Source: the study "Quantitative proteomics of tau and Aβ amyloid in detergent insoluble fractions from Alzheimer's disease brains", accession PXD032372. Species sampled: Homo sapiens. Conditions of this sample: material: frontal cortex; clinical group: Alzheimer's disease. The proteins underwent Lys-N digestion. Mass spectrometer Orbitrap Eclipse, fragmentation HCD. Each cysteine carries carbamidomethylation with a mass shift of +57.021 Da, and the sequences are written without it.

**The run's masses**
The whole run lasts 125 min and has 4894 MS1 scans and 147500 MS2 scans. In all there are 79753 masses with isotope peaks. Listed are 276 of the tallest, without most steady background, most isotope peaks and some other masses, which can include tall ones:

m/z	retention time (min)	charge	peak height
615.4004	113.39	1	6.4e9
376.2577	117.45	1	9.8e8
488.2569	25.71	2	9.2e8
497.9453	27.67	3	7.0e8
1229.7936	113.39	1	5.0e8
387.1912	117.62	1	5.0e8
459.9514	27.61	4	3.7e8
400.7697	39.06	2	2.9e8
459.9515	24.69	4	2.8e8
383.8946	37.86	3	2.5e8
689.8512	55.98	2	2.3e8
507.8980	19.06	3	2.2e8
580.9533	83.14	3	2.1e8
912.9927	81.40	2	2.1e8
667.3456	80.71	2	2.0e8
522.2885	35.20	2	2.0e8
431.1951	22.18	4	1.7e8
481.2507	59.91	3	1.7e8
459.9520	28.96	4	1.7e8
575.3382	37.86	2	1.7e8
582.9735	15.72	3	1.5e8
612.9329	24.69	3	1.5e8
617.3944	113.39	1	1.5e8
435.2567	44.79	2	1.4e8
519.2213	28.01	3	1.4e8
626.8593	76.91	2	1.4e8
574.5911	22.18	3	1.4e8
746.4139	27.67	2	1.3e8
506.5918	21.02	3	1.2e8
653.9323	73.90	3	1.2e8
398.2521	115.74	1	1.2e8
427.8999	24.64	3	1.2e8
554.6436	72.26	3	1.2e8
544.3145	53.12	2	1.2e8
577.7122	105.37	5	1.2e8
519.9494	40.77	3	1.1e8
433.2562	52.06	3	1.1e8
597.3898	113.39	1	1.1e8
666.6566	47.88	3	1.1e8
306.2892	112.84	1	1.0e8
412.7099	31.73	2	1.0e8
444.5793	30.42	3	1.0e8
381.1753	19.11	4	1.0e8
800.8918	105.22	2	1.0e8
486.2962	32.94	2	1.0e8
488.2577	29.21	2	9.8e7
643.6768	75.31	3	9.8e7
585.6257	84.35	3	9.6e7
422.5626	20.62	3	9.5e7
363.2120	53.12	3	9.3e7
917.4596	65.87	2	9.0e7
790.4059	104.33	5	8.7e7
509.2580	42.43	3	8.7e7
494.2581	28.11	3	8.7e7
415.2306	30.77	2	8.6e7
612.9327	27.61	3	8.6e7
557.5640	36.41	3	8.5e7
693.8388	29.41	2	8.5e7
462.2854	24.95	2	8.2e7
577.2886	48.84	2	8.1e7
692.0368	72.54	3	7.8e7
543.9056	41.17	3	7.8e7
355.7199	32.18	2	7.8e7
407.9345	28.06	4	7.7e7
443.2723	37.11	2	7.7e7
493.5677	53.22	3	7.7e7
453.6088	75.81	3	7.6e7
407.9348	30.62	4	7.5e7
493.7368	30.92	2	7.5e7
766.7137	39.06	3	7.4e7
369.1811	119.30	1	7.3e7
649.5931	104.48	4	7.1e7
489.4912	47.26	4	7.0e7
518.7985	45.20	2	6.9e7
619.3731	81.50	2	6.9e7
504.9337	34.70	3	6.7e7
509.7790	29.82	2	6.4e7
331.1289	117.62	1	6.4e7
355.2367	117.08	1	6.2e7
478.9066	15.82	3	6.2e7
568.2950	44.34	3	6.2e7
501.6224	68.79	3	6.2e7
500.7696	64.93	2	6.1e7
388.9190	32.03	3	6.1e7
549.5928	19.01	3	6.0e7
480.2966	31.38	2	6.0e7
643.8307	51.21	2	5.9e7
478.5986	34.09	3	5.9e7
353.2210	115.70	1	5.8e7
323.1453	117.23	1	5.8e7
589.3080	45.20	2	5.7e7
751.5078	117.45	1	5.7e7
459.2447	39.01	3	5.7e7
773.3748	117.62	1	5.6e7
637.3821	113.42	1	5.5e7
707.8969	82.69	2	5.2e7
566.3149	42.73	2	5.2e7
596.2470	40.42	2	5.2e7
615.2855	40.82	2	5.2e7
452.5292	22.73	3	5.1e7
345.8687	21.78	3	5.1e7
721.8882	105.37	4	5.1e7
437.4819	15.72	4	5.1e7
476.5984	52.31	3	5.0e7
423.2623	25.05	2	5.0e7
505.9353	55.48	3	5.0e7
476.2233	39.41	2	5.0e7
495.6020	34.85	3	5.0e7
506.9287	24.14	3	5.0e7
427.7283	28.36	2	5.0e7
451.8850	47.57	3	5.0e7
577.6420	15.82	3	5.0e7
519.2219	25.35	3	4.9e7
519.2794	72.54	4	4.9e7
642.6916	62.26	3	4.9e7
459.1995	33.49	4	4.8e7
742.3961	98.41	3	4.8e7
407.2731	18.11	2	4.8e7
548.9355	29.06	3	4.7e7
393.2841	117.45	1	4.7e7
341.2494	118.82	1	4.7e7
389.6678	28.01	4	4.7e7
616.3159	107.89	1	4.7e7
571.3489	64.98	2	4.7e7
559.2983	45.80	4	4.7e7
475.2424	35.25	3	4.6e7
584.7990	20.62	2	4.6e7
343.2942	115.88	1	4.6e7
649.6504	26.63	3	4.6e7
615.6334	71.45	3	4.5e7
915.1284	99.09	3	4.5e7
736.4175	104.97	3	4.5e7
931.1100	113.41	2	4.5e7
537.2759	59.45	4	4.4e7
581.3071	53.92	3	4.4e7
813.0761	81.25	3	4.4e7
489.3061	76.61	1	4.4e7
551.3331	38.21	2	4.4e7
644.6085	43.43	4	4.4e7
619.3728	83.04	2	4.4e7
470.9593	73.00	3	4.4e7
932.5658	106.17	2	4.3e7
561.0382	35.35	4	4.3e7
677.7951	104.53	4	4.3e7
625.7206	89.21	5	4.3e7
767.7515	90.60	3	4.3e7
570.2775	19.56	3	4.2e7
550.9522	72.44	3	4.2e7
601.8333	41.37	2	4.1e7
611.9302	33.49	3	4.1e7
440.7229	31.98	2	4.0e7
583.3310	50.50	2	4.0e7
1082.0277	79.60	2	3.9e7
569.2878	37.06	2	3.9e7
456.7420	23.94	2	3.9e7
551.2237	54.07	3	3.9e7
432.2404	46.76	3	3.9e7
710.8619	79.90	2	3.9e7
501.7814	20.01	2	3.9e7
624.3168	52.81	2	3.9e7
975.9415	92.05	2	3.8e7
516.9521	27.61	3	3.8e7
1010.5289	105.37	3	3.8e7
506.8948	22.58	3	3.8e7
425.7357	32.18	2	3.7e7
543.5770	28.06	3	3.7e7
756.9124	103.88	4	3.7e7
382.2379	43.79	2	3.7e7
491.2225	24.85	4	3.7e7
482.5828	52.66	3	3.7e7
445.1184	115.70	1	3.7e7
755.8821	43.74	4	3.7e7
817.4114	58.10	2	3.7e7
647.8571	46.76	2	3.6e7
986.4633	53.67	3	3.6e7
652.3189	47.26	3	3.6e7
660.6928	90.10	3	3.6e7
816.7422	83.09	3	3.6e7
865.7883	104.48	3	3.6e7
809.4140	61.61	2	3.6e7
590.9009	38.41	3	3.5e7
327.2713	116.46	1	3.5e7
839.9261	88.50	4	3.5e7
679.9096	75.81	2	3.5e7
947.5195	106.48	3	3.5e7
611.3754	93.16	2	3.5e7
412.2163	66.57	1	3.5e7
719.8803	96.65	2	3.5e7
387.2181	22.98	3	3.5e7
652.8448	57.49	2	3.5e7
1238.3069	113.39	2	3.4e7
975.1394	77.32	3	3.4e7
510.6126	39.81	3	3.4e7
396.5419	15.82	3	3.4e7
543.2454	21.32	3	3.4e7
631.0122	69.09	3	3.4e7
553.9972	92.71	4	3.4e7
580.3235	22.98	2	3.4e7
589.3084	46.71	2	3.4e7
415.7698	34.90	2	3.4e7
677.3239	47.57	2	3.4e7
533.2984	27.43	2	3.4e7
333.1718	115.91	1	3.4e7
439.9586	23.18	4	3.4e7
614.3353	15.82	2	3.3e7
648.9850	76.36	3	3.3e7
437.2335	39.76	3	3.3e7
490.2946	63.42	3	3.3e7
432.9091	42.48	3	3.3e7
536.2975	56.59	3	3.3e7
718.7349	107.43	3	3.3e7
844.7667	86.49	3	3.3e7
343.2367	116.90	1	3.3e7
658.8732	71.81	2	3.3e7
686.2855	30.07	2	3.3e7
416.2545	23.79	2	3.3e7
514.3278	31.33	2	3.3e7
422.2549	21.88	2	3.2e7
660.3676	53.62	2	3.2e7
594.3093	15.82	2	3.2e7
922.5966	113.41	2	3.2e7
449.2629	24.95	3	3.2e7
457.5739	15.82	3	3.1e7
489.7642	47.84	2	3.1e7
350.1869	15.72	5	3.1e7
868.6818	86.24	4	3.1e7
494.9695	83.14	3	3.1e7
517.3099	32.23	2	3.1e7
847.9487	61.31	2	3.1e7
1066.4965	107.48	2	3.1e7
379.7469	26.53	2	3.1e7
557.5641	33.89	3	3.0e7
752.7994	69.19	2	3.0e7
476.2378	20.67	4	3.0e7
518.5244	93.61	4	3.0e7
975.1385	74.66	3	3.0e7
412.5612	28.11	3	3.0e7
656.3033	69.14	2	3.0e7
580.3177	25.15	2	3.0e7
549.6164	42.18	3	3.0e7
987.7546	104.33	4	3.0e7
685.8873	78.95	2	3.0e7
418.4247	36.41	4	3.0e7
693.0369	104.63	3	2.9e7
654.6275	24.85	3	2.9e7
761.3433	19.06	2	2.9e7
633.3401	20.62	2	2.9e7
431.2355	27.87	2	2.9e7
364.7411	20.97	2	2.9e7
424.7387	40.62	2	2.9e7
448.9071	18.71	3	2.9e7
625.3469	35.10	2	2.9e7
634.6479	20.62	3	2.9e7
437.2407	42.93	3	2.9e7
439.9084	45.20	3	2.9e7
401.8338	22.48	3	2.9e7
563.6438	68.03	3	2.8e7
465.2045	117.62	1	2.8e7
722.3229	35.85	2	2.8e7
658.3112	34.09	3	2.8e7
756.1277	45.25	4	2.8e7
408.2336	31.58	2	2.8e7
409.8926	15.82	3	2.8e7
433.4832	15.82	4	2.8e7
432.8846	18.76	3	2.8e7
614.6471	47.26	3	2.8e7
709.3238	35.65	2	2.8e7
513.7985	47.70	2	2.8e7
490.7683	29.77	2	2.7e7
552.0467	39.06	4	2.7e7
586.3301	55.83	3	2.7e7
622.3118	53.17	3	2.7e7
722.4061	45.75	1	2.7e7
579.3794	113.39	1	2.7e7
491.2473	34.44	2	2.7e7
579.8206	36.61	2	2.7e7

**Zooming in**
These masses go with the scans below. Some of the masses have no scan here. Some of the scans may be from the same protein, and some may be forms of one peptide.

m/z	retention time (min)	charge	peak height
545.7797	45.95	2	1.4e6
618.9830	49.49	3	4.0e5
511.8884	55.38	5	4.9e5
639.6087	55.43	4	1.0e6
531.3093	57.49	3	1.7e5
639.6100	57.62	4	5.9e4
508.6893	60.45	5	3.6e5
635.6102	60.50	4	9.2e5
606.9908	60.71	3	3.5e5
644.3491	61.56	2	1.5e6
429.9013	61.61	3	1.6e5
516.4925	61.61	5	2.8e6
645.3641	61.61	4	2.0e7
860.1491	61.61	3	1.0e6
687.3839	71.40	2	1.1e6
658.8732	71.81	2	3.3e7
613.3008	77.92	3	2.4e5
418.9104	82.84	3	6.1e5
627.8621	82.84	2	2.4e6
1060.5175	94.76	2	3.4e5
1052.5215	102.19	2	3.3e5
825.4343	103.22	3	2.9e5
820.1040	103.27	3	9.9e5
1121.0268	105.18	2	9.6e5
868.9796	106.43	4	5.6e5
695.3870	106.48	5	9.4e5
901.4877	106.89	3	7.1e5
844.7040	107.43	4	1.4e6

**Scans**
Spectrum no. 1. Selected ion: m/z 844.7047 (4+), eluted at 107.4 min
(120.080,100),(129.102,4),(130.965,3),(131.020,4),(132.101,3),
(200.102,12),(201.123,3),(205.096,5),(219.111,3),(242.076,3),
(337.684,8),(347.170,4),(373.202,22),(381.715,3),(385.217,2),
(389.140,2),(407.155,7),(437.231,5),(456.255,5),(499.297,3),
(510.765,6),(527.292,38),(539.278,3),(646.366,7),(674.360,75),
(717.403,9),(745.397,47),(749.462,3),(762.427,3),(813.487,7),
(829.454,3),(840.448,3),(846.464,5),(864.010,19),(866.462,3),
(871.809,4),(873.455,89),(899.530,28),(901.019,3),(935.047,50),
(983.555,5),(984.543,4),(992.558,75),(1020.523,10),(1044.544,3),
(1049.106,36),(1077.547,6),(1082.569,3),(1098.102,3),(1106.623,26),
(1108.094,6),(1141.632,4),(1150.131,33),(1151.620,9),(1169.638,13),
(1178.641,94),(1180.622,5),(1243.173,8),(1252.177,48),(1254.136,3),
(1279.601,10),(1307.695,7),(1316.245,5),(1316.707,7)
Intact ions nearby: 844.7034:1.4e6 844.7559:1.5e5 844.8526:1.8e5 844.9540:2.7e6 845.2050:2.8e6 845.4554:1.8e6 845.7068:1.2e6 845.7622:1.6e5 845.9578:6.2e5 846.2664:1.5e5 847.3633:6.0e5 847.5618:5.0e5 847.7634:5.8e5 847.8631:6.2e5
Peak annotations: 120.08 = imm F | 132.10 = y_1 | 200.10 = int(AQ) | 201.12 = int(LS) | 205.10 = int(FG) | 219.11 = int(AF) | 337.68 = b_6²⁺ | 347.17 = int(FAQ) | 373.20 = b_7²⁺ | 385.22 = b_3 | 407.16 = int(FGSD) | 437.23 = b_8²⁺ | 456.26 = b_4 | 499.30 = a_5 | 510.77 = b_9²⁺ | 527.29 = b_5 | 539.28 = b_10²⁺ | 646.37 = a_6 | 674.36 = b_6 | 717.40 = a_7 | 745.40 = b_7 | 749.46 = y_13²⁺ | 813.49 = y_14²⁺ | 840.45 = p-NH3⁴⁺ | 864.01 = y_15²⁺ | 873.46 = b_8 | 899.53 = y_16²⁺ | 935.05 = y_17²⁺ | 983.56 = y_18-H2O²⁺ | 992.56 = y_18²⁺ | 1020.52 = b_9 | 1044.54 = b_29³⁺ | 1049.11 = y_19²⁺ | 1077.55 = b_10 | 1098.10 = y_20-NH3²⁺ | 1106.62 = y_20²⁺ | 1150.13 = y_21²⁺ | 1169.64 = y_22-H2O²⁺ | 1178.64 = y_22²⁺ | 1243.17 = y_23-H2O²⁺ | 1252.18 = y_23²⁺ | 1279.60 = b_12
Possible sequences:
1. REVAAFAQFGSDLDAATQQLLSRGVRLTELL	confident, 99%
From: ATP synthase F(1) complex subunit alpha, mitochondrial (ATP5F1A, P25705)

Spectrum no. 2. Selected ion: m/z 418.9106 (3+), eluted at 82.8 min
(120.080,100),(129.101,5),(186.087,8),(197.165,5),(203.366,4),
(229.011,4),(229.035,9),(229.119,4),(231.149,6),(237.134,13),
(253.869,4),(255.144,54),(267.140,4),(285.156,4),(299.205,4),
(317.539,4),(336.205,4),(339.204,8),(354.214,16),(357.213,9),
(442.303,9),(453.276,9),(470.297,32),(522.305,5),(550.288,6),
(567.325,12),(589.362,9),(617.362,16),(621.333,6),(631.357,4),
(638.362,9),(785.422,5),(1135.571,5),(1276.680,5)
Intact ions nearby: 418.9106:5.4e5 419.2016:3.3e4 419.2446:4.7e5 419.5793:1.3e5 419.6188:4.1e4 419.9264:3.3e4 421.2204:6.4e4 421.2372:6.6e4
Peak annotations: 120.08 = imm F | 186.09 = int(AN) | 229.12 = int(LD) | 237.13 = y_2-H2O | 255.14 = y_2 | 285.16 = int(ANV) | 336.21 = y_3-H2O | 339.20 = b_3-H2O | 354.21 = y_3 | 357.21 = b_3 | 442.30 = a_4 | 470.30 = b_4 | 567.33 = y_5 | 617.36 = b_5 | 621.33 = y_6-NH3 | 638.36 = y_6
Possible sequences:
1. KLDLFANVVHV	confident, 99%
From: Isocitrate dehydrogenase [NAD] subunit beta, mitochondrial (IDH3B, O43837)

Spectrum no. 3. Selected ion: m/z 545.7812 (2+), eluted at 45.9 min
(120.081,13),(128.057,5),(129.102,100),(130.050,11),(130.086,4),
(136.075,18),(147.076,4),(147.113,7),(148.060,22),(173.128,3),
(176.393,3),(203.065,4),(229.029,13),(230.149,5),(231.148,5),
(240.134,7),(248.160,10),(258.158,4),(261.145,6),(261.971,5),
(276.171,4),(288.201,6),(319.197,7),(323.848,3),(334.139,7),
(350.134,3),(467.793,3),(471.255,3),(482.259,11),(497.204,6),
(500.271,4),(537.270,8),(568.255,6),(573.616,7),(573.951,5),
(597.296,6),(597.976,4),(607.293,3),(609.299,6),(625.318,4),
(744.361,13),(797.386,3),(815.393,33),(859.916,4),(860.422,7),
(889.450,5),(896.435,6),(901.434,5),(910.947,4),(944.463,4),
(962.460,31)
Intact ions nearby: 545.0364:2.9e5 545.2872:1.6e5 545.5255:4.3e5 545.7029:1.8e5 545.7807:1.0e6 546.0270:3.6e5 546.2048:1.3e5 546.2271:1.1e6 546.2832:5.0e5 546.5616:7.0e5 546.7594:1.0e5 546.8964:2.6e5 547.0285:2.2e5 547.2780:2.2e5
Peak annotations: 120.08 = imm F | 129.10 = y_1-H2O | 130.09 = y_1-NH3 | 136.08 = imm Y | 147.11 = y_1 | 230.15 = y_2-H2O | 248.16 = y_2 | 258.16 = b_2-H2O | 276.17 = b_2 | 319.20 = y_3 | 334.14 = int(AFD) | 350.13 = int(DYA) | 482.26 = y_4 | 497.20 = int(AFDY) | 537.27 = p-NH3²⁺ | 597.30 = y_5 | 609.30 = b_5 | 744.36 = y_6 | 797.39 = y_7-H2O | 815.39 = y_7 | 944.46 = b_8 | 962.46 = y_8
Possible sequences:
1. KFAFDYATK	confident, 99%
From: Isocitrate dehydrogenase [NAD] subunit beta, mitochondrial (IDH3B, O43837)

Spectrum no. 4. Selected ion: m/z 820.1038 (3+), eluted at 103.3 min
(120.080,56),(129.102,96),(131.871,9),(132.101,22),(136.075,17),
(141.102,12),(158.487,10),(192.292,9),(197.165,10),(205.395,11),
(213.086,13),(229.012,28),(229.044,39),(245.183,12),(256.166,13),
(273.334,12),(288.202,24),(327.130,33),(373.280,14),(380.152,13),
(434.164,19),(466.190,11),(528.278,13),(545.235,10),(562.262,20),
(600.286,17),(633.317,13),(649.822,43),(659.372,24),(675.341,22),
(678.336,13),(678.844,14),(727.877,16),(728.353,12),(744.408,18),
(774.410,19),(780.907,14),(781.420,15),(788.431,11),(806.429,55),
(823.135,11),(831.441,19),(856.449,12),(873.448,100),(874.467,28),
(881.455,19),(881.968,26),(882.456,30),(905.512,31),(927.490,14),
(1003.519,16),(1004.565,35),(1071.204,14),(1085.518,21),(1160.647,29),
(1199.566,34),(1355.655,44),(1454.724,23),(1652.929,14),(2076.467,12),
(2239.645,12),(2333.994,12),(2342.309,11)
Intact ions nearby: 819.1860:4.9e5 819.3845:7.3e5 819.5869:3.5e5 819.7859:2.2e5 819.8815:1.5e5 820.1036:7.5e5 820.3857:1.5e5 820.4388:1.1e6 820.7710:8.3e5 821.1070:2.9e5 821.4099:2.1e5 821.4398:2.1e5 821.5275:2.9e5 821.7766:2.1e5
Peak annotations: 120.08 = imm F | 132.10 = y_1 | 213.09 = int(PD) | 245.18 = y_2 | 256.17 = int(VGV) | 327.13 = int(PDN) | 373.28 = y_3 | 434.16 = int(FGND) | 600.29 = b_11²⁺ | 649.82 = b_12²⁺ | 659.37 = y_6 | 678.34 = b_13²⁺ | 727.88 = b_14²⁺ | 744.41 = b_7 | 788.43 = y_7-H2O | 806.43 = y_7 | 873.45 = b_8 | 905.51 = y_8 | 1004.57 = y_9 | 1085.52 = b_10 | 1160.65 = y_11 | 1199.57 = b_11 | 1355.66 = b_13 | 1454.72 = b_14
Possible sequences:
1. KGMSLNLEPDNVGVVVFGNDKLI	confident, 99%
From: ATP synthase F(1) complex subunit alpha, mitochondrial (ATP5F1A, P25705)

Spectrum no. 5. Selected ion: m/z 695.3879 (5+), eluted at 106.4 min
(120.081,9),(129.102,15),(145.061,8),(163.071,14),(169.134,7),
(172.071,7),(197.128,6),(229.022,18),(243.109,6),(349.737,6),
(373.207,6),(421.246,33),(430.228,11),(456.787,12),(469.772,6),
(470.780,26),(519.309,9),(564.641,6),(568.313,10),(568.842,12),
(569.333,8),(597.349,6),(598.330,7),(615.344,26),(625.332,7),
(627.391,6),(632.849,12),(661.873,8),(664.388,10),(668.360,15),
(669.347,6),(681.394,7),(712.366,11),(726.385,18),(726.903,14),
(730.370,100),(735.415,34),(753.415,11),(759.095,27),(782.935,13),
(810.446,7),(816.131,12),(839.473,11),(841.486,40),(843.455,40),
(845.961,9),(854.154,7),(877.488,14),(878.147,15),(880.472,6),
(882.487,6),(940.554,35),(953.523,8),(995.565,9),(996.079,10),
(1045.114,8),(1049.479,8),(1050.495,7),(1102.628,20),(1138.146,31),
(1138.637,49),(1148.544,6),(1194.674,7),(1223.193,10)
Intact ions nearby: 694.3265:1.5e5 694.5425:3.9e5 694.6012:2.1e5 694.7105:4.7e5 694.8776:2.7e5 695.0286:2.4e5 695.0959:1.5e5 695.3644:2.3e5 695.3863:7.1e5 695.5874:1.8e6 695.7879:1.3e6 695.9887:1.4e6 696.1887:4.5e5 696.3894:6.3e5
Peak annotations: 145.06 = y_2-H2O | 163.07 = y_2 | 169.13 = int(VP-CO) | 172.07 = int(GN) | 197.13 = int(VP) | 243.11 = int(GNA) | 373.21 = y_4 | 421.25 = b_8²⁺ | 430.23 = y_5 | 470.78 = b_9²⁺ | 519.31 = b_10²⁺ | 568.84 = b_11²⁺ | 597.35 = b_12²⁺ | 615.34 = y_7 | 627.39 = b_6 | 661.87 = b_13²⁺ | 712.37 = y_8-H2O | 730.37 = y_8 | 735.42 = b_21³⁺ | 759.10 = b_22³⁺ | 782.94 = b_15²⁺ | 839.47 = b_16²⁺ | 841.49 = b_8 | 843.46 = y_9 | 877.49 = b_26³⁺ | 878.15 = y_27³⁺ | 940.55 = b_9 | 953.52 = b_28³⁺ | 995.57 = b_19²⁺ | 1045.11 = b_20²⁺ | 1102.63 = b_21²⁺ | 1138.15 = b_22²⁺ | 1194.67 = b_23²⁺ | 1223.19 = b_24²⁺
Possible sequences:
1. KRTGAIVDVPVGEELLGRVVDALGNAIDGKGPIGS	confident, 99%
From: ATP synthase F(1) complex subunit alpha, mitochondrial (ATP5F1A, P25705)

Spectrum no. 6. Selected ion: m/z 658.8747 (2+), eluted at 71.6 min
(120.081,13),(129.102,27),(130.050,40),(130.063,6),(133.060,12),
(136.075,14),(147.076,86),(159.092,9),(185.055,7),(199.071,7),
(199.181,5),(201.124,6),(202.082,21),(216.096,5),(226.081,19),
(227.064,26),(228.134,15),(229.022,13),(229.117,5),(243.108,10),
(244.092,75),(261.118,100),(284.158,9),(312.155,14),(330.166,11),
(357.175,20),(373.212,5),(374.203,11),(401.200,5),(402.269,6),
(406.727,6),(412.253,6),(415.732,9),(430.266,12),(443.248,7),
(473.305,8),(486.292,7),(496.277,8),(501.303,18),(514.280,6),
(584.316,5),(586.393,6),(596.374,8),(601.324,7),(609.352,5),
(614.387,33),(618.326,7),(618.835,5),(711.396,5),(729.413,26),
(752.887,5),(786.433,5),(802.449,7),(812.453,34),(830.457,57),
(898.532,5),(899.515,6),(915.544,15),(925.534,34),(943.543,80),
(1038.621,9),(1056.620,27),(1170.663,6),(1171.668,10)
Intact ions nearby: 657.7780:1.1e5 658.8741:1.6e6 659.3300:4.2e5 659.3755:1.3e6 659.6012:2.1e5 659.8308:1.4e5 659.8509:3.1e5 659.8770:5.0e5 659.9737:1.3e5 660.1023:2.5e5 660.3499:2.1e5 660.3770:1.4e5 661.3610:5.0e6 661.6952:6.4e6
Peak annotations: 130.05 = y_1-NH3 | 147.08 = y_1 | 201.12 = int(SI) | 228.13 = int(IN) | 229.12 = int(ID) | 243.11 = y_2-H2O | 244.09 = y_2-NH3 | 261.12 = y_2 | 312.16 = int(IDT-H2O) | 330.17 = int(IDT) | 357.18 = y_3-NH3 | 374.20 = y_3 | 401.20 = int(AIDT) | 402.27 = a_4 | 406.73 = b_8-H2O²⁺ | 412.25 = b_4-H2O | 415.73 = b_8²⁺ | 430.27 = b_4 | 443.25 = int(IDTI) | 473.31 = a_5 | 501.30 = b_5 | 586.39 = a_6 | 596.37 = b_6-H2O | 614.39 = b_6 | 711.40 = b_7-H2O | 729.41 = b_7 | 812.45 = b_8-H2O | 830.46 = b_8 | 915.54 = a_9 | 925.53 = b_9-H2O | 943.54 = b_9 | 1038.62 = b_10-H2O | 1056.62 = b_10 | 1170.66 = b_11
Possible sequences:
1. KTSIAIDTIINQ	confident, 99%
From: ATP synthase F(1) complex subunit alpha, mitochondrial (ATP5F1A, P25705)

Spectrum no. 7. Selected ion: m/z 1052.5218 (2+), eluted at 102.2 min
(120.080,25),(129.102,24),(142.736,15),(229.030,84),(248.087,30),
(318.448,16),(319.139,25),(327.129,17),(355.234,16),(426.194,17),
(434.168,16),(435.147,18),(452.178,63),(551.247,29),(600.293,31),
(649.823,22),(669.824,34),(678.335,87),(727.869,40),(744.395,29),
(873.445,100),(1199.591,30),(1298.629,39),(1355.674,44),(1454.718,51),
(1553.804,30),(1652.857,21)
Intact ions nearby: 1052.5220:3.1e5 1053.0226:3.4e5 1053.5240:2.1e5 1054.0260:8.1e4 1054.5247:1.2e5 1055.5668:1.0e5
Against scan 4, the neutral mass is about 354.26 Da lighter. The peaks in common include that scan's b_8, b_11, b_11²⁺, b_12²⁺, b_13, b_13²⁺, b_14 and b_14²⁺. Moved by the same mass: that scan's y_7 to 452.18 (y_4 here), y_8 to 551.25 (y_5 here).
Peak annotations: 120.08 = imm F | 248.09 = y_2 | 319.14 = int(FGN) | 327.13 = int(PDN) | 355.23 = int(VGVV) | 434.17 = y_4-H2O | 435.15 = y_4-NH3 | 452.18 = y_4 | 551.25 = y_5 | 600.29 = b_11²⁺ | 649.82 = b_12²⁺ | 669.82 = b_13-NH3²⁺ | 678.34 = b_13²⁺ | 727.87 = b_14²⁺ | 744.40 = b_7 | 873.45 = b_8 | 1199.59 = b_11 | 1298.63 = b_12 | 1355.67 = b_13 | 1454.72 = b_14 | 1553.80 = b_15 | 1652.86 = b_16
Possible sequences:
1. KGMSLNLEPDNVGVVVFGND	fairly confident, 90%
From: ATP synthase F(1) complex subunit alpha, mitochondrial (ATP5F1A, P25705)

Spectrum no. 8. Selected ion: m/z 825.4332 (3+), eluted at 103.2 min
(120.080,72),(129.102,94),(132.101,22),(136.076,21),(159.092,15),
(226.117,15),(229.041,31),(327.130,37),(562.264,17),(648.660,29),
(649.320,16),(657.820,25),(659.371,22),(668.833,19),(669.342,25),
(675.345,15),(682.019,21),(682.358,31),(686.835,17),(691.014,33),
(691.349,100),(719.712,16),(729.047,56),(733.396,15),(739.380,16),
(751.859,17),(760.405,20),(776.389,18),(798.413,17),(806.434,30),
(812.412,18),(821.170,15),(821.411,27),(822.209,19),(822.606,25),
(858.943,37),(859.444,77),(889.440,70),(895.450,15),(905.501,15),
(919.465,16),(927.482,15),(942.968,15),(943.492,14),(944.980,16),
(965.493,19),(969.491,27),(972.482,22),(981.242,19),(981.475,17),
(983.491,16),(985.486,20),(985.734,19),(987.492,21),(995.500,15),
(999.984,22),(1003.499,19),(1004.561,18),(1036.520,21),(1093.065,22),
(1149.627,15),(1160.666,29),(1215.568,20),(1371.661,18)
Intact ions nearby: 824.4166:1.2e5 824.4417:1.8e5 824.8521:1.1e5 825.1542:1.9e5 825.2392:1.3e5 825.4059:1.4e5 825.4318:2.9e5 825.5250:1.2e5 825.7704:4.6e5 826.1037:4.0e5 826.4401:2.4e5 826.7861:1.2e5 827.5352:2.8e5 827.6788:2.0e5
Against scan 4, this peptide measures about 15.99 Da heavier. Recurring here: scan 4's y_1, y_6, y_7, y_8, y_9 and y_11. Moved by the same mass, divided by the ion's charge: scan 4's b_7 to 760.41, b_8 to 889.44, b_11 to 1215.57, b_12²⁺ to 657.82, b_13 to 1371.66.
Peak annotations: 120.08 = imm F | 132.10 = y_1 | 327.13 = int(PDN) | 649.32 = b_12-NH3²⁺ | 657.82 = b_12²⁺ | 659.37 = y_6 | 760.41 = b_7 | 776.39 = b_15-H2O²⁺ | 806.43 = y_7 | 889.44 = b_8 | 905.50 = y_8 | 985.49 = b_19-NH3²⁺ | 1004.56 = y_9 | 1160.67 = y_11 | 1215.57 = b_11 | 1371.66 = b_13
Possible sequences:
1. KGM[+15.9949]SLNLEPDNVGVVVFGNDKLI	fairly confident, 90%
From: ATP synthase F(1) complex subunit alpha, mitochondrial (ATP5F1A, P25705)

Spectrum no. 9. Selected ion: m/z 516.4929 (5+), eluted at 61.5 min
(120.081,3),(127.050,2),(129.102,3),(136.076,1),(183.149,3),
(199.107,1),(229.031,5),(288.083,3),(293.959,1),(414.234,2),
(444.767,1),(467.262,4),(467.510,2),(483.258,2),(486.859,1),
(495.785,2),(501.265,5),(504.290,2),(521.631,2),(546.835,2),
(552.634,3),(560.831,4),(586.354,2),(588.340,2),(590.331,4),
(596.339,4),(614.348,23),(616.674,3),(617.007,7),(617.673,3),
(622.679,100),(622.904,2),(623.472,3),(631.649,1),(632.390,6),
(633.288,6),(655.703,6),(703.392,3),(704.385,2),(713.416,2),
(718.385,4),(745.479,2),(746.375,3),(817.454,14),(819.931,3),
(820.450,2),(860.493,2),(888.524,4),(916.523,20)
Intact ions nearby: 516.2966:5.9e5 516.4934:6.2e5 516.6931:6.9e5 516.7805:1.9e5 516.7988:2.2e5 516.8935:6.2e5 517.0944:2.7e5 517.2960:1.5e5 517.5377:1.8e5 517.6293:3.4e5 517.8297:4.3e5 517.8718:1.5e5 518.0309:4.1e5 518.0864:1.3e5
Peak annotations: 199.11 = b_4-NH3²⁺ | 414.23 = b_4 | 483.26 = b_5-H2O | 501.27 = b_5 | 552.63 = y_15³⁺ | 586.35 = a_6 | 588.34 = b_12-H2O²⁺ | 590.33 = y_16³⁺ | 596.34 = b_6-H2O | 614.35 = b_6 | 622.68 = y_17³⁺ | 633.29 = y_6 | 655.70 = y_18³⁺ | 713.42 = b_7 | 746.38 = y_7 | 817.45 = y_23³⁺ | 819.93 = y_15-NH3²⁺ | 860.49 = b_16²⁺
Possible sequences:
1. KAVDSLVPIGRGQRELIIGDRQTG	fairly confident, 90%
From: ATP synthase F(1) complex subunit alpha, mitochondrial (ATP5F1A, P25705)

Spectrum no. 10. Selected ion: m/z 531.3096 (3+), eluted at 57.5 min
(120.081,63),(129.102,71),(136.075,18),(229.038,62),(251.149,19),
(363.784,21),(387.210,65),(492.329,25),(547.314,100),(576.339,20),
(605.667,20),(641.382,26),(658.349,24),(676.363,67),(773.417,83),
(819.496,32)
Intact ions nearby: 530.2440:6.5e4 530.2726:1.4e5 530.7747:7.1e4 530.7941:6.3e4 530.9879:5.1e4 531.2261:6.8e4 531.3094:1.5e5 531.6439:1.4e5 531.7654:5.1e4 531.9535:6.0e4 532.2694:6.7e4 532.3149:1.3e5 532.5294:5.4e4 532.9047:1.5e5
Peak annotations: 251.15 = int(HL) | 387.21 = y_7²⁺ | 492.33 = b_4 | 547.31 = y_5 | 658.35 = y_6-H2O | 676.36 = y_6 | 773.42 = y_7 | 819.50 = b_7
Possible sequences:
1. KHLLLVDPEGTIRT	fairly confident, 90%
From: SHC-transforming protein 3 (SHC3, Q92529)

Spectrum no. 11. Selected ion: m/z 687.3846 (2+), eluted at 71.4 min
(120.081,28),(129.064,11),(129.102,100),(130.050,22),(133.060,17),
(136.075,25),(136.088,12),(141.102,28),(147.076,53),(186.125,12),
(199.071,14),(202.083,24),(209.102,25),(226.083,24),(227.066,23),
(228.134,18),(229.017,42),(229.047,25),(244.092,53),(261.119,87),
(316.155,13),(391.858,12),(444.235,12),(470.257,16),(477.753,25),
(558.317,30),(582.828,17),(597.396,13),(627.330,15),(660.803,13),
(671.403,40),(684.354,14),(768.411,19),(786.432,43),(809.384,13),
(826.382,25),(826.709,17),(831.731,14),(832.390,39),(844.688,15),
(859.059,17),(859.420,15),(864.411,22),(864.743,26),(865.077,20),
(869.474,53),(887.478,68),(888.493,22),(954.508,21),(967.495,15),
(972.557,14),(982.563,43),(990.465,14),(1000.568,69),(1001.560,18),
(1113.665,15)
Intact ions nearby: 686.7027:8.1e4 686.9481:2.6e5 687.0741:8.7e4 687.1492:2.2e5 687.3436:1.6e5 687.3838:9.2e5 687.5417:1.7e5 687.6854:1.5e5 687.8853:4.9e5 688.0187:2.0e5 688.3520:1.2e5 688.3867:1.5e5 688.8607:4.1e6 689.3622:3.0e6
Peak annotations: no assignments
Possible sequences: unknown

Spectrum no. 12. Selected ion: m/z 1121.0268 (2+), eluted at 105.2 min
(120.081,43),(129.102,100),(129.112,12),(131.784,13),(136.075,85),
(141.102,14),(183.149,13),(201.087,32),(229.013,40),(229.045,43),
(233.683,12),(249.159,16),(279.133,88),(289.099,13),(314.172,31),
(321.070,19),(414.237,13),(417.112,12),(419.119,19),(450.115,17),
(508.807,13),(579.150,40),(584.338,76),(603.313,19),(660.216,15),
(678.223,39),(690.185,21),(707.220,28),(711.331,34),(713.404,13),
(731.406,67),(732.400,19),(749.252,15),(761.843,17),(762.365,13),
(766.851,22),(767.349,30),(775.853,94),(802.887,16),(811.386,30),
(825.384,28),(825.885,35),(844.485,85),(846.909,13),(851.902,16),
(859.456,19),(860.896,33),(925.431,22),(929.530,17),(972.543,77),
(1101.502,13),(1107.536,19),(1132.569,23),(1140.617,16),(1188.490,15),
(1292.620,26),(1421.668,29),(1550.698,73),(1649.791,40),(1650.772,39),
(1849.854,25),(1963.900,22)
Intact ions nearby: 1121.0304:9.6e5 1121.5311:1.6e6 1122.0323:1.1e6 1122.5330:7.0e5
Peak annotations: 120.08 = imm F | 136.08 = imm Y | 201.09 = int(AE) | 279.13 = y_2 | 314.17 = int(AEL) | 321.07 = int(CC) | 414.24 = b_4 | 419.12 = int(CEE) | 579.15 = int(CCEE) | 584.34 = b_6 | 711.33 = b_12²⁺ | 713.40 = b_7-H2O | 731.41 = b_7 | 766.85 = b_13-H2O²⁺ | 767.35 = b_13-NH3²⁺ | 775.85 = b_13²⁺ | 825.38 = b_14²⁺ | 825.89 = b_14²⁺ iso1 | 844.49 = b_8 | 851.90 = b_15-H2O²⁺ | 860.90 = b_15²⁺ | 925.43 = b_16²⁺ | 972.54 = b_9 | 1132.57 = b_10 | 1292.62 = b_11 | 1421.67 = b_12 | 1550.70 = b_13 | 1649.79 = b_14 | 1849.85 = b_16
Possible sequences:
1. KLGDGLFLQCCEEVAELYP	confident, 99%
From: Isocitrate dehydrogenase [NAD] subunit beta, mitochondrial (IDH3B, O43837)

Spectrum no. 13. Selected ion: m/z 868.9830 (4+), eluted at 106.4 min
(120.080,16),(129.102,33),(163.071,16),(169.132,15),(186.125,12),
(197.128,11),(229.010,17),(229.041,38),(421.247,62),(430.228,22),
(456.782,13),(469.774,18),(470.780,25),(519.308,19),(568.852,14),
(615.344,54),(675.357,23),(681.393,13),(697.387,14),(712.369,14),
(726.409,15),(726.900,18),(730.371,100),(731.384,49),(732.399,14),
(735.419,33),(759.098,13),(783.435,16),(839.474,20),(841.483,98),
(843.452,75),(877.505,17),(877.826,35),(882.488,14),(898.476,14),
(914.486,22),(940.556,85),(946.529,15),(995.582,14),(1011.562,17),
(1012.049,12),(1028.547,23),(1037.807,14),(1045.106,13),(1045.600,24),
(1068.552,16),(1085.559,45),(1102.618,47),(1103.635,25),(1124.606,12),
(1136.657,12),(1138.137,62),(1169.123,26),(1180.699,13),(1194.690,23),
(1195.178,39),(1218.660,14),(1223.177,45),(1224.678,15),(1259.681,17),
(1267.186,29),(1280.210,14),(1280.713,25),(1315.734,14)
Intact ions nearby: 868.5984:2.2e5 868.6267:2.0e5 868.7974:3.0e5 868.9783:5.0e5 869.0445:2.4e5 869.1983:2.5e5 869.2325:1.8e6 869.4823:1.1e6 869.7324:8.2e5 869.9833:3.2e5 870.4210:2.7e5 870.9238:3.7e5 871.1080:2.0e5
The same neutral mass as scan 5, at another charge and at about the same time. Shared peaks include that scan's b_23²⁺, b_24²⁺, b_26³⁺, y_2, y_5, y_7, y_8 and y_9.
Peak annotations: 163.07 = y_2 | 169.13 = int(VP-CO) | 186.13 = int(GK) | 197.13 = int(VP) | 421.25 = b_8²⁺ | 430.23 = y_5 | 470.78 = b_9²⁺ | 519.31 = b_10²⁺ | 568.85 = b_11²⁺ | 615.34 = y_7 | 712.37 = y_8-H2O | 726.41 = b_14²⁺ | 730.37 = y_8 | 735.42 = b_21³⁺ | 759.10 = b_22³⁺ | 839.47 = b_16²⁺ | 841.48 = b_8 | 843.45 = y_9 | 877.51 = b_26³⁺ | 898.48 = y_19²⁺ | 914.49 = y_10 | 940.56 = b_9 | 946.53 = y_20-NH3²⁺ | 995.58 = b_19²⁺ | 1011.56 = y_21²⁺ | 1028.55 = y_11 | 1045.11 = b_20²⁺ | 1045.60 = b_20²⁺ iso1 | 1068.55 = y_12-NH3 | 1085.56 = y_12 | 1102.62 = b_21²⁺ | 1136.66 = b_11 | 1138.14 = b_22²⁺ | 1169.12 = y_24²⁺ | 1194.69 = b_23²⁺ | 1218.66 = y_25²⁺ | 1223.18 = b_24²⁺ | 1267.19 = y_26²⁺ | 1280.21 = b_25²⁺ | 1280.71 = b_25²⁺ iso1 | 1315.73 = b_26²⁺
Possible sequences:
1. KRTGAIVDVPVGEELLGRVVDALGNAIDGKGPIGS	confident, 99%
From: ATP synthase F(1) complex subunit alpha, mitochondrial (ATP5F1A, P25705)

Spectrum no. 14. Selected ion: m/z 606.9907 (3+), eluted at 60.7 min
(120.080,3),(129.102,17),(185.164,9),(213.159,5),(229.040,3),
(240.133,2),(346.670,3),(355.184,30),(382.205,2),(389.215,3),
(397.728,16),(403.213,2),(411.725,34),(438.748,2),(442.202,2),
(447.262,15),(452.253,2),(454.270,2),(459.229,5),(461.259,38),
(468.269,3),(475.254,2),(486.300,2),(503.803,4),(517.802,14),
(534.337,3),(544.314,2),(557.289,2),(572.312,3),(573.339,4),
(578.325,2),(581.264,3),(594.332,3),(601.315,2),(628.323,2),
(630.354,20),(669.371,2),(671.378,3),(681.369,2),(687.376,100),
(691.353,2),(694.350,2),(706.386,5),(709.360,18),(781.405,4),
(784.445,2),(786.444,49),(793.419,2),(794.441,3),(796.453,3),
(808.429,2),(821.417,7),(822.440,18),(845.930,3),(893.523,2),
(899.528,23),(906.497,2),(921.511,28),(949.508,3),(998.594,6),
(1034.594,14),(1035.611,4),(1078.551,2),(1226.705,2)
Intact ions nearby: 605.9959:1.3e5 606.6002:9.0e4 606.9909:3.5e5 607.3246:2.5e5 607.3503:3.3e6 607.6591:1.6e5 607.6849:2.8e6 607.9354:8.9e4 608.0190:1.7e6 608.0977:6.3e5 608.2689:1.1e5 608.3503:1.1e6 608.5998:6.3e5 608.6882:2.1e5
Peak annotations: 120.08 = imm F | 240.13 = b_2-H2O | 475.25 = y_8²⁺ | 534.34 = y_4 | 557.29 = b_10²⁺ | 601.32 = p-NH3³⁺ | 628.32 = b_6 | 681.37 = y_12²⁺ | 706.39 = y_6 | 781.41 = y_14²⁺ | 821.42 = y_7 | 845.93 = y_15²⁺ | 949.51 = y_8 | 1078.55 = y_9
Possible sequences:
1. KEAEGLLEKDGDFLVR	fairly confident, 90%
From: SHC-transforming protein 3 (SHC3, Q92529)
Likely also present: KSQIHDIVLVGGSTRIP [z=3] - 486.30 = y_4 | 594.33 = b_5 | 630.35 = y_6 | 687.38 = y_7 | 709.36 = b_6 | 786.44 = y_8 | 822.44 = b_7 | 899.53 = y_9 | 921.51 = b_8 | 998.59 = y_10 | 1034.59 = b_9 | 1226.71 = y_12

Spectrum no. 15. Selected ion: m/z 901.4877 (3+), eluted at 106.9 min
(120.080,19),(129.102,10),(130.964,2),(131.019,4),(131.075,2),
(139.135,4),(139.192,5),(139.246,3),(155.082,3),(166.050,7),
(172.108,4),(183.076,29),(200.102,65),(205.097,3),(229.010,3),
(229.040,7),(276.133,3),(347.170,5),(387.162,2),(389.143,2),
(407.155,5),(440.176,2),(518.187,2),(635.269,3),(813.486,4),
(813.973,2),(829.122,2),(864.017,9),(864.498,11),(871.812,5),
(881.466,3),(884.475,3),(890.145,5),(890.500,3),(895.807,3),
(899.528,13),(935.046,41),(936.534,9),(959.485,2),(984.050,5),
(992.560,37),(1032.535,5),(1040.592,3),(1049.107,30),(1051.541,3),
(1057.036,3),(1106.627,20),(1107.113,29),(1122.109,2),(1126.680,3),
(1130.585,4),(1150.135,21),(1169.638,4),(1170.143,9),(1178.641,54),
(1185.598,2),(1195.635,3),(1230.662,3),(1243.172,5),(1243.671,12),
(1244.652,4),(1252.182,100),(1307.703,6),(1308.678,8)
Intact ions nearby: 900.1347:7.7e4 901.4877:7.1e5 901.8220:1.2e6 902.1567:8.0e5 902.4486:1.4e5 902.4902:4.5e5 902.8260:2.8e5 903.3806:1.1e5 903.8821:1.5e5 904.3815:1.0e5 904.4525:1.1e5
Relative to scan 1, this peptide measures about 673.35 Da lighter. The peaks in common include that scan's y_15²⁺, y_16²⁺, y_17²⁺, y_18²⁺, y_19²⁺, y_21²⁺, y_22²⁺ and y_23²⁺. Shifted by that mass: scan 1's b_8 to 200.10 (b_2 here), b_9 to 347.17 (b_3 here).
Peak annotations: 120.08 = imm F | 172.11 = a_2 | 183.08 = b_2-NH3 | 200.10 = b_2 | 205.10 = int(FG) | 276.13 = int(QF) | 347.17 = b_3 | 387.16 = b_4-NH3 | 407.16 = int(FGSD) | 813.49 = y_14²⁺ | 864.02 = y_15²⁺ | 895.81 = p-NH3³⁺ | 899.53 = y_16²⁺ | 935.05 = y_17²⁺ | 984.05 = y_18-NH3²⁺ | 992.56 = y_18²⁺ | 1040.59 = y_19-NH3²⁺ | 1049.11 = y_19²⁺ | 1150.14 = y_21²⁺ | 1169.64 = y_22-H2O²⁺ | 1170.14 = y_22-H2O²⁺ iso1 | 1178.64 = y_22²⁺ | 1243.17 = y_23-H2O²⁺ | 1243.67 = y_23-NH3²⁺ | 1252.18 = y_23²⁺ | 1307.70 = y_24-NH3²⁺
Possible sequences:
1. AQFGSDLDAATQQLLSRGVRLTELL	fairly confident, 90%
From: ATP synthase F(1) complex subunit alpha, mitochondrial (ATP5F1A, P25705)

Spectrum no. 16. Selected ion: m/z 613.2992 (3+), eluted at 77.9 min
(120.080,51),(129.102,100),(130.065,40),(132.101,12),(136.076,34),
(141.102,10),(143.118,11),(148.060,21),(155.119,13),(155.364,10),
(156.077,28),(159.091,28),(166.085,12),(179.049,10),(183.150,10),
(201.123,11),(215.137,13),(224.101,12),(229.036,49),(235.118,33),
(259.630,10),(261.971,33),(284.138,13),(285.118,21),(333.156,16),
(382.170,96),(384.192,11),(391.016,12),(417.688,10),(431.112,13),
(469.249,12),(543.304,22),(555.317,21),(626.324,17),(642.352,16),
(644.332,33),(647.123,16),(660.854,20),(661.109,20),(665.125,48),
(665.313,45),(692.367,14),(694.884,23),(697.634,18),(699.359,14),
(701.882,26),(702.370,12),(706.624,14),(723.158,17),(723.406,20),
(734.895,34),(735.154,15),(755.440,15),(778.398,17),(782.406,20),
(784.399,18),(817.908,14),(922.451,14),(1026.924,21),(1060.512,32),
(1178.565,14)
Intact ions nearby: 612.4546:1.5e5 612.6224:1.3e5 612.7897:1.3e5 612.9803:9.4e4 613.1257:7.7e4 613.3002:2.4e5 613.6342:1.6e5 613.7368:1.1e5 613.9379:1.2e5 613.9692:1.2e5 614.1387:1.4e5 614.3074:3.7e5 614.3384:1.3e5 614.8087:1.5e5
Peak annotations: 148.06 = y_1 | 159.09 = imm W | 285.12 = y_2 | 333.16 = y_5²⁺ | 382.17 = y_3 | 626.32 = b_7-H2O | 644.33 = b_7 | 665.31 = y_5 | 778.40 = y_6 | 1060.51 = b_10
Possible sequences:
1. KSGAQATWTELPWPHE	fairly confident, 90%
From: Hemopexin (HPX, P02790)

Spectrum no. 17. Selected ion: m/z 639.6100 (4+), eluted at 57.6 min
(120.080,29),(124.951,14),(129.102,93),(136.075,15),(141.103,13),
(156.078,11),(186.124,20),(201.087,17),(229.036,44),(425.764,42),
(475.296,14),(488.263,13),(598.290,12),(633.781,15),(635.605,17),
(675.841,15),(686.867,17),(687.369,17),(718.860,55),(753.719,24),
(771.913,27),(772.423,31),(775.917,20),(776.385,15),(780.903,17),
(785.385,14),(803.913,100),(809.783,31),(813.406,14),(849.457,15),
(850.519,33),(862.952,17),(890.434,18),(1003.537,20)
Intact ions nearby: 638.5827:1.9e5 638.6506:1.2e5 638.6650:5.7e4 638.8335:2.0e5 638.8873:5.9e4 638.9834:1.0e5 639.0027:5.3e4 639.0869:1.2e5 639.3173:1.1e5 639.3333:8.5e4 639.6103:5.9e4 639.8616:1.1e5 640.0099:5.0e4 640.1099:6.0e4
Peak annotations: 141.10 = b_3-H2O²⁺ | 186.12 = b_2 | 425.76 = b_8²⁺ | 475.30 = b_9²⁺ | 686.87 = y_14-CH4SO²⁺ | 687.37 = y_14-CH4SO²⁺ iso1 | 718.86 = y_14²⁺ | 771.91 = y_16-CH4SO²⁺ | 803.91 = y_16²⁺ | 809.78 = y_24³⁺ | 850.52 = b_8
Possible sequences:
1. KGIRPAINVGLSVSRVGSAAQTRAM[+15.9949]	tentative, 60%
From: ATP synthase F(1) complex subunit alpha, mitochondrial (ATP5F1A, P25705), if the peptide is right

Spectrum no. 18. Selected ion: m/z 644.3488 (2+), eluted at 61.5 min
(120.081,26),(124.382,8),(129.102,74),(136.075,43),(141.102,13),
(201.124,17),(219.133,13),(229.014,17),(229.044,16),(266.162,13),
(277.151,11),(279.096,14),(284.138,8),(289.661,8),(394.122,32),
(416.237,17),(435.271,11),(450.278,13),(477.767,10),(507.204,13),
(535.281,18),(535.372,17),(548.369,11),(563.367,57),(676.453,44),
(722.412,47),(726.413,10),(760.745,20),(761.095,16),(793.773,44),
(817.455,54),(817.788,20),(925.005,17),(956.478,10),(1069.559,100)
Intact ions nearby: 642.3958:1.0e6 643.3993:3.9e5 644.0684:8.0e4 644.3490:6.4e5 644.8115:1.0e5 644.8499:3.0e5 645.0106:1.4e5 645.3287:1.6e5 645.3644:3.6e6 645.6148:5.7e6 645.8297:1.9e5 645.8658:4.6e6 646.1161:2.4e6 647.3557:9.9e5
Peak annotations: 136.08 = imm Y | 201.12 = y_2-H2O | 219.13 = y_2 | 266.16 = b_2 | 394.12 = int(YDD) | 435.27 = int(HALI) | 450.28 = b_4 | 477.77 = b_8²⁺ | 507.20 = int(IYDD) | 535.28 = b_9²⁺ | 563.37 = b_5 | 676.45 = b_6 | 1069.56 = b_9
Possible sequences:
1. KHALIIYDDLS	confident, 99%
From: ATP synthase F(1) complex subunit alpha, mitochondrial (ATP5F1A, P25705)

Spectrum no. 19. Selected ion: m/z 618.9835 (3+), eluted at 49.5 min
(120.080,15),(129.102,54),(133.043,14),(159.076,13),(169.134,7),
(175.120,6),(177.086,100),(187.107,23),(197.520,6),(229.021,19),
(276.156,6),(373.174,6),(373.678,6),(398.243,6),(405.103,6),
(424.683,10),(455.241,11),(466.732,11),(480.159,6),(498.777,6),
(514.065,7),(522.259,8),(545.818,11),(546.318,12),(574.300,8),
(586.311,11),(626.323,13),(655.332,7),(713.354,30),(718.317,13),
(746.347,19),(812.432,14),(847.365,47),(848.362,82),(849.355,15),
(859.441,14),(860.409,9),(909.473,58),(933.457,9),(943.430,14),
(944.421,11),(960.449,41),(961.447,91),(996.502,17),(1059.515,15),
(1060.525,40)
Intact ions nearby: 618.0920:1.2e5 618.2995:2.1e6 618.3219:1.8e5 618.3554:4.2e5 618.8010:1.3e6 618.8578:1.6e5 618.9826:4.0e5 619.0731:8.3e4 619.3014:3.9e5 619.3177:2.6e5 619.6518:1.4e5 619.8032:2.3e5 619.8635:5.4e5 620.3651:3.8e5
Peak annotations: 133.04 = imm C(cam) | 373.17 = y_4 | 373.68 = b_7²⁺ | 455.24 = y_9²⁺ | 522.26 = b_10²⁺ | 586.31 = b_6 | 626.32 = y_6 | 655.33 = b_13-NH3²⁺ | 713.35 = y_7 | 746.35 = b_7 | 812.43 = y_8 | 859.44 = b_8 | 909.47 = y_9 | 996.50 = y_10
Possible sequences:
1. KAASVECISPVSPRAPDA	fairly confident, 90%
From: SHC-transforming protein 3 (SHC3, Q92529)

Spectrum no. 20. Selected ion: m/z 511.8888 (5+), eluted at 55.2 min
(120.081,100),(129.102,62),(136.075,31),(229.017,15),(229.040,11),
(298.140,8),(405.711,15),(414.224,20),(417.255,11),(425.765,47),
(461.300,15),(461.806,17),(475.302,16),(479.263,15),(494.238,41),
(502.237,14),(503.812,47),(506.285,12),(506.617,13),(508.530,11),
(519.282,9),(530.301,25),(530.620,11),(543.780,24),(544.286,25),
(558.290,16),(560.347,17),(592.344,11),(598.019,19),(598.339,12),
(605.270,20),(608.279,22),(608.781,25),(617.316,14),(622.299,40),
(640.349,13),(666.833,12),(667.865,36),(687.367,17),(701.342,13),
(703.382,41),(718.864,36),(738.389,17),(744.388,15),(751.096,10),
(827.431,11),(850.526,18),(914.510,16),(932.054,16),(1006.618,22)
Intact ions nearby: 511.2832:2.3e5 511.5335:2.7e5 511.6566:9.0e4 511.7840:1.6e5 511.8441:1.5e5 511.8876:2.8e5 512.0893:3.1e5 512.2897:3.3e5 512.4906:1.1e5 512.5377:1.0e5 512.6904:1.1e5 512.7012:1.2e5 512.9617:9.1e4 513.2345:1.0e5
Peak annotations: 417.26 = b_8-NH3²⁺ | 425.77 = b_8²⁺ | 475.30 = b_9²⁺ | 494.24 = y_4 | 503.81 = b_10²⁺ | 560.35 = b_11²⁺ | 598.02 = b_18³⁺ | 605.27 = y_5-NH3 | 622.30 = y_5 | 666.83 = y_13-NH3²⁺ | 718.86 = y_14²⁺ | 850.53 = b_8 | 932.05 = b_19²⁺ | 1006.62 = b_10
Possible sequences:
1. KGIRPAINVGLSVSRVGSAAQTRAM[+15.9949]	fairly confident, 90%
From: ATP synthase F(1) complex subunit alpha, mitochondrial (ATP5F1A, P25705)

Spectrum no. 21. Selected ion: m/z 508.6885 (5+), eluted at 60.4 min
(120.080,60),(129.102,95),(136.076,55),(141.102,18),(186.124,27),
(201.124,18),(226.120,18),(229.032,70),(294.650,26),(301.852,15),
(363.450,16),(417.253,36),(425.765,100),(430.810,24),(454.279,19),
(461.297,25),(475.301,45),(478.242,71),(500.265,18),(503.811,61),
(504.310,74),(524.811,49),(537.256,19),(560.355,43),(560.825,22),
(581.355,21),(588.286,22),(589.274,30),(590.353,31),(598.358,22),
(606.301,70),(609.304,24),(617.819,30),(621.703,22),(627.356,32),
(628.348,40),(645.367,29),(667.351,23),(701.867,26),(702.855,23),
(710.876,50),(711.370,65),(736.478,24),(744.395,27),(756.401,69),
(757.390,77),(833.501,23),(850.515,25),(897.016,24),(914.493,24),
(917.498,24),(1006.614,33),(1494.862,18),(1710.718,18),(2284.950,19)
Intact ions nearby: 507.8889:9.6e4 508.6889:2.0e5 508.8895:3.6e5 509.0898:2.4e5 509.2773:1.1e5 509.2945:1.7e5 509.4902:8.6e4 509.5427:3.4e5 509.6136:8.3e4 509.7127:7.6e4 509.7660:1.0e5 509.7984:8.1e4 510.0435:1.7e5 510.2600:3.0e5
Against scan 20, the neutral mass is about 16.00 Da lighter. Shared peaks include that scan's b_8, b_8²⁺, b_9²⁺, b_10, b_10²⁺ and b_11²⁺. Moved by the same mass, divided by the ion's charge: that scan's y_4 to 478.24, y_5 to 606.30, y_14²⁺ to 710.88.
Peak annotations: 141.10 = b_3-H2O²⁺ | 186.12 = b_2 | 201.12 = int(LS) | 294.65 = y_5-H2O²⁺ | 417.25 = b_8-NH3²⁺ | 425.77 = b_8²⁺ | 475.30 = b_9²⁺ | 478.24 = y_4 | 503.81 = b_10²⁺ | 504.31 = b_10²⁺ iso1 | 560.36 = b_11²⁺ | 588.29 = y_5-H2O | 589.27 = y_5-NH3 | 606.30 = y_5 | 609.30 = y_12-NH3²⁺ | 617.82 = y_12²⁺ | 621.70 = b_19³⁺ | 667.35 = y_13²⁺ | 701.87 = y_14-H2O²⁺ | 710.88 = y_14²⁺ | 736.48 = b_7 | 833.50 = b_8-NH3 | 850.52 = b_8 | 1006.61 = b_10
Possible sequences:
1. KGIRPAINVGLSVSRVGSAAQTRAM	fairly confident, 90%
From: ATP synthase F(1) complex subunit alpha, mitochondrial (ATP5F1A, P25705)

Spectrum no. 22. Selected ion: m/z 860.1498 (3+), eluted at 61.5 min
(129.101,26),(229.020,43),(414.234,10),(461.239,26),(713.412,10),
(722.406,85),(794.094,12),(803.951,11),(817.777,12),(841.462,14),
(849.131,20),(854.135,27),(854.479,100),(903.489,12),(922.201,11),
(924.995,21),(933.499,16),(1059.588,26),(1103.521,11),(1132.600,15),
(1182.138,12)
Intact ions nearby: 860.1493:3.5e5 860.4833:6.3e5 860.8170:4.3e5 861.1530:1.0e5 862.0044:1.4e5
Peak annotations: 414.23 = b_4 | 461.24 = y_4 | 713.41 = b_7 | 803.95 = b_15²⁺ | 841.46 = y_8-H2O | 854.14 = p-H2O³⁺ | 854.48 = p-NH3³⁺ | 925.00 = y_17-NH3²⁺ | 933.50 = y_17²⁺ | 1059.59 = b_20²⁺
Possible sequences:
1. KAVDSLVPIGRGQRELIIGDRQTG	tentative, 60%
From: ATP synthase F(1) complex subunit alpha, mitochondrial (ATP5F1A, P25705), if the peptide is right

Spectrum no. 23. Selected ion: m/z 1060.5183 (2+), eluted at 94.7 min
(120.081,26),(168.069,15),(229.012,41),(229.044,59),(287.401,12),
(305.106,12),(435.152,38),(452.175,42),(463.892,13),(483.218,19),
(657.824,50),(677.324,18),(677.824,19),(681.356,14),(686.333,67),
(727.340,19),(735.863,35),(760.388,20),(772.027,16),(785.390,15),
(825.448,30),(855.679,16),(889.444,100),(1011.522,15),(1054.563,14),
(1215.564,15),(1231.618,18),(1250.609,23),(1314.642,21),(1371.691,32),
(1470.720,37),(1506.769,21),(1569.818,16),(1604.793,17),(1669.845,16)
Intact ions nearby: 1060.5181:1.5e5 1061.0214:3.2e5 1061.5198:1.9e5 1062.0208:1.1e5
Compared with scan 7, the neutral mass is about 15.99 Da heavier. Recurring here: scan 7's y_4. Shifted by that mass, divided by the ion's charge: that scan's b_7 to 760.39, b_8 to 889.44, b_11 to 1215.56, b_12 to 1314.64, b_12²⁺ to 657.82.
Peak annotations: 120.08 = imm F | 305.11 = y_3 | 435.15 = y_4-NH3 | 452.18 = y_4 | 483.22 = int(PDNVG) | 657.82 = b_12²⁺ | 677.32 = b_13-H2O²⁺ | 677.82 = b_13-NH3²⁺ | 686.33 = b_13²⁺ | 727.34 = b_14-NH3²⁺ | 735.86 = b_14²⁺ | 760.39 = b_7 | 785.39 = b_15²⁺ | 825.45 = b_8-CH4SO | 889.44 = b_8 | 1215.56 = b_11 | 1231.62 = y_12 | 1314.64 = b_12 | 1470.72 = b_14 | 1569.82 = b_15
Possible sequences:
1. KGM[+15.9949]SLNLEPDNVGVVVFGND	fairly confident, 90%
From: ATP synthase F(1) complex subunit alpha, mitochondrial (ATP5F1A, P25705)

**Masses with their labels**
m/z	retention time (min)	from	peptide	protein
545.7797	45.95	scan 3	KFAFDYATK	IDH3B
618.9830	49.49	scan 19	KAASVECISPVSPRAPDA	SHC3
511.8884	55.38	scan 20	KGIRPAINVGLSVSRVGSAAQTRAM[+15.9949]	ATP5F1A
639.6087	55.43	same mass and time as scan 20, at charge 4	KGIRPAINVGLSVSRVGSAAQTRAM[+15.9949]	ATP5F1A
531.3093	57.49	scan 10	KHLLLVDPEGTIRT	SHC3
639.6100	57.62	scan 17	KGIRPAINVGLSVSRVGSAAQTRAM[+15.9949] (uncertain)	ATP5F1A, if the peptide is right
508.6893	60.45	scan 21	KGIRPAINVGLSVSRVGSAAQTRAM	ATP5F1A
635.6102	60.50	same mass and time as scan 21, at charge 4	KGIRPAINVGLSVSRVGSAAQTRAM	ATP5F1A
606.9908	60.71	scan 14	KEAEGLLEKDGDFLVR	SHC3
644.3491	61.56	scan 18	KHALIIYDDLS	ATP5F1A
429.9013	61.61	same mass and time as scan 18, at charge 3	KHALIIYDDLS	ATP5F1A
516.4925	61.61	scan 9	KAVDSLVPIGRGQRELIIGDRQTG	ATP5F1A
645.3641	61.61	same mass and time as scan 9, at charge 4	KAVDSLVPIGRGQRELIIGDRQTG	ATP5F1A
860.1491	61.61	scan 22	KAVDSLVPIGRGQRELIIGDRQTG (uncertain)	ATP5F1A, if the peptide is right
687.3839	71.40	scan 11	unassigned	-
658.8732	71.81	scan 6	KTSIAIDTIINQ	ATP5F1A
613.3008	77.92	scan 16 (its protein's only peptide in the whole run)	KSGAQATWTELPWPHE	HPX (rests on one peptide)
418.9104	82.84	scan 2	KLDLFANVVHV	IDH3B
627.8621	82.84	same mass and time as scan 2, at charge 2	KLDLFANVVHV	IDH3B
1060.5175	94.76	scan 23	KGM[+15.9949]SLNLEPDNVGVVVFGND	ATP5F1A
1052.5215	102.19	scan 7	KGMSLNLEPDNVGVVVFGND	ATP5F1A
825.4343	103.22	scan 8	KGM[+15.9949]SLNLEPDNVGVVVFGNDKLI	ATP5F1A
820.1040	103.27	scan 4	KGMSLNLEPDNVGVVVFGNDKLI	ATP5F1A
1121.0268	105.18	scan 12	KLGDGLFLQCCEEVAELYP	IDH3B
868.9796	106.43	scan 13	KRTGAIVDVPVGEELLGRVVDALGNAIDGKGPIGS	ATP5F1A
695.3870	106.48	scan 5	KRTGAIVDVPVGEELLGRVVDALGNAIDGKGPIGS	ATP5F1A
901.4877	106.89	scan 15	AQFGSDLDAATQQLLSRGVRLTELL	ATP5F1A
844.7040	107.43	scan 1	REVAAFAQFGSDLDAATQQLLSRGVRLTELL	ATP5F1A

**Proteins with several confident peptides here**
- Scans 1, 4, 5, 6, 7, 8, 9, 13, 15, 18, 20, 21 and 23: 9 peptides of ATP synthase F(1) complex subunit alpha, mitochondrial (ATP5F1A, P25705). These scans cover residues 103-125, 132-166, 194-229, 305-315, 402-426 and 441-471 of its 553 residues. Scans 17 and 22 may belong here too.
- Scans 2, 3 and 12: 3 peptides of Isocitrate dehydrogenase [NAD] subunit beta, mitochondrial (IDH3B, O43837). These scans cover residues 135-145, 199-207 and 223-241 of its 385 residues.
- Scans 10, 14 and 19: 3 peptides of SHC-transforming protein 3 (SHC3, Q92529). These scans cover residues 471-488, 507-522 and 542-555 of its 594 residues.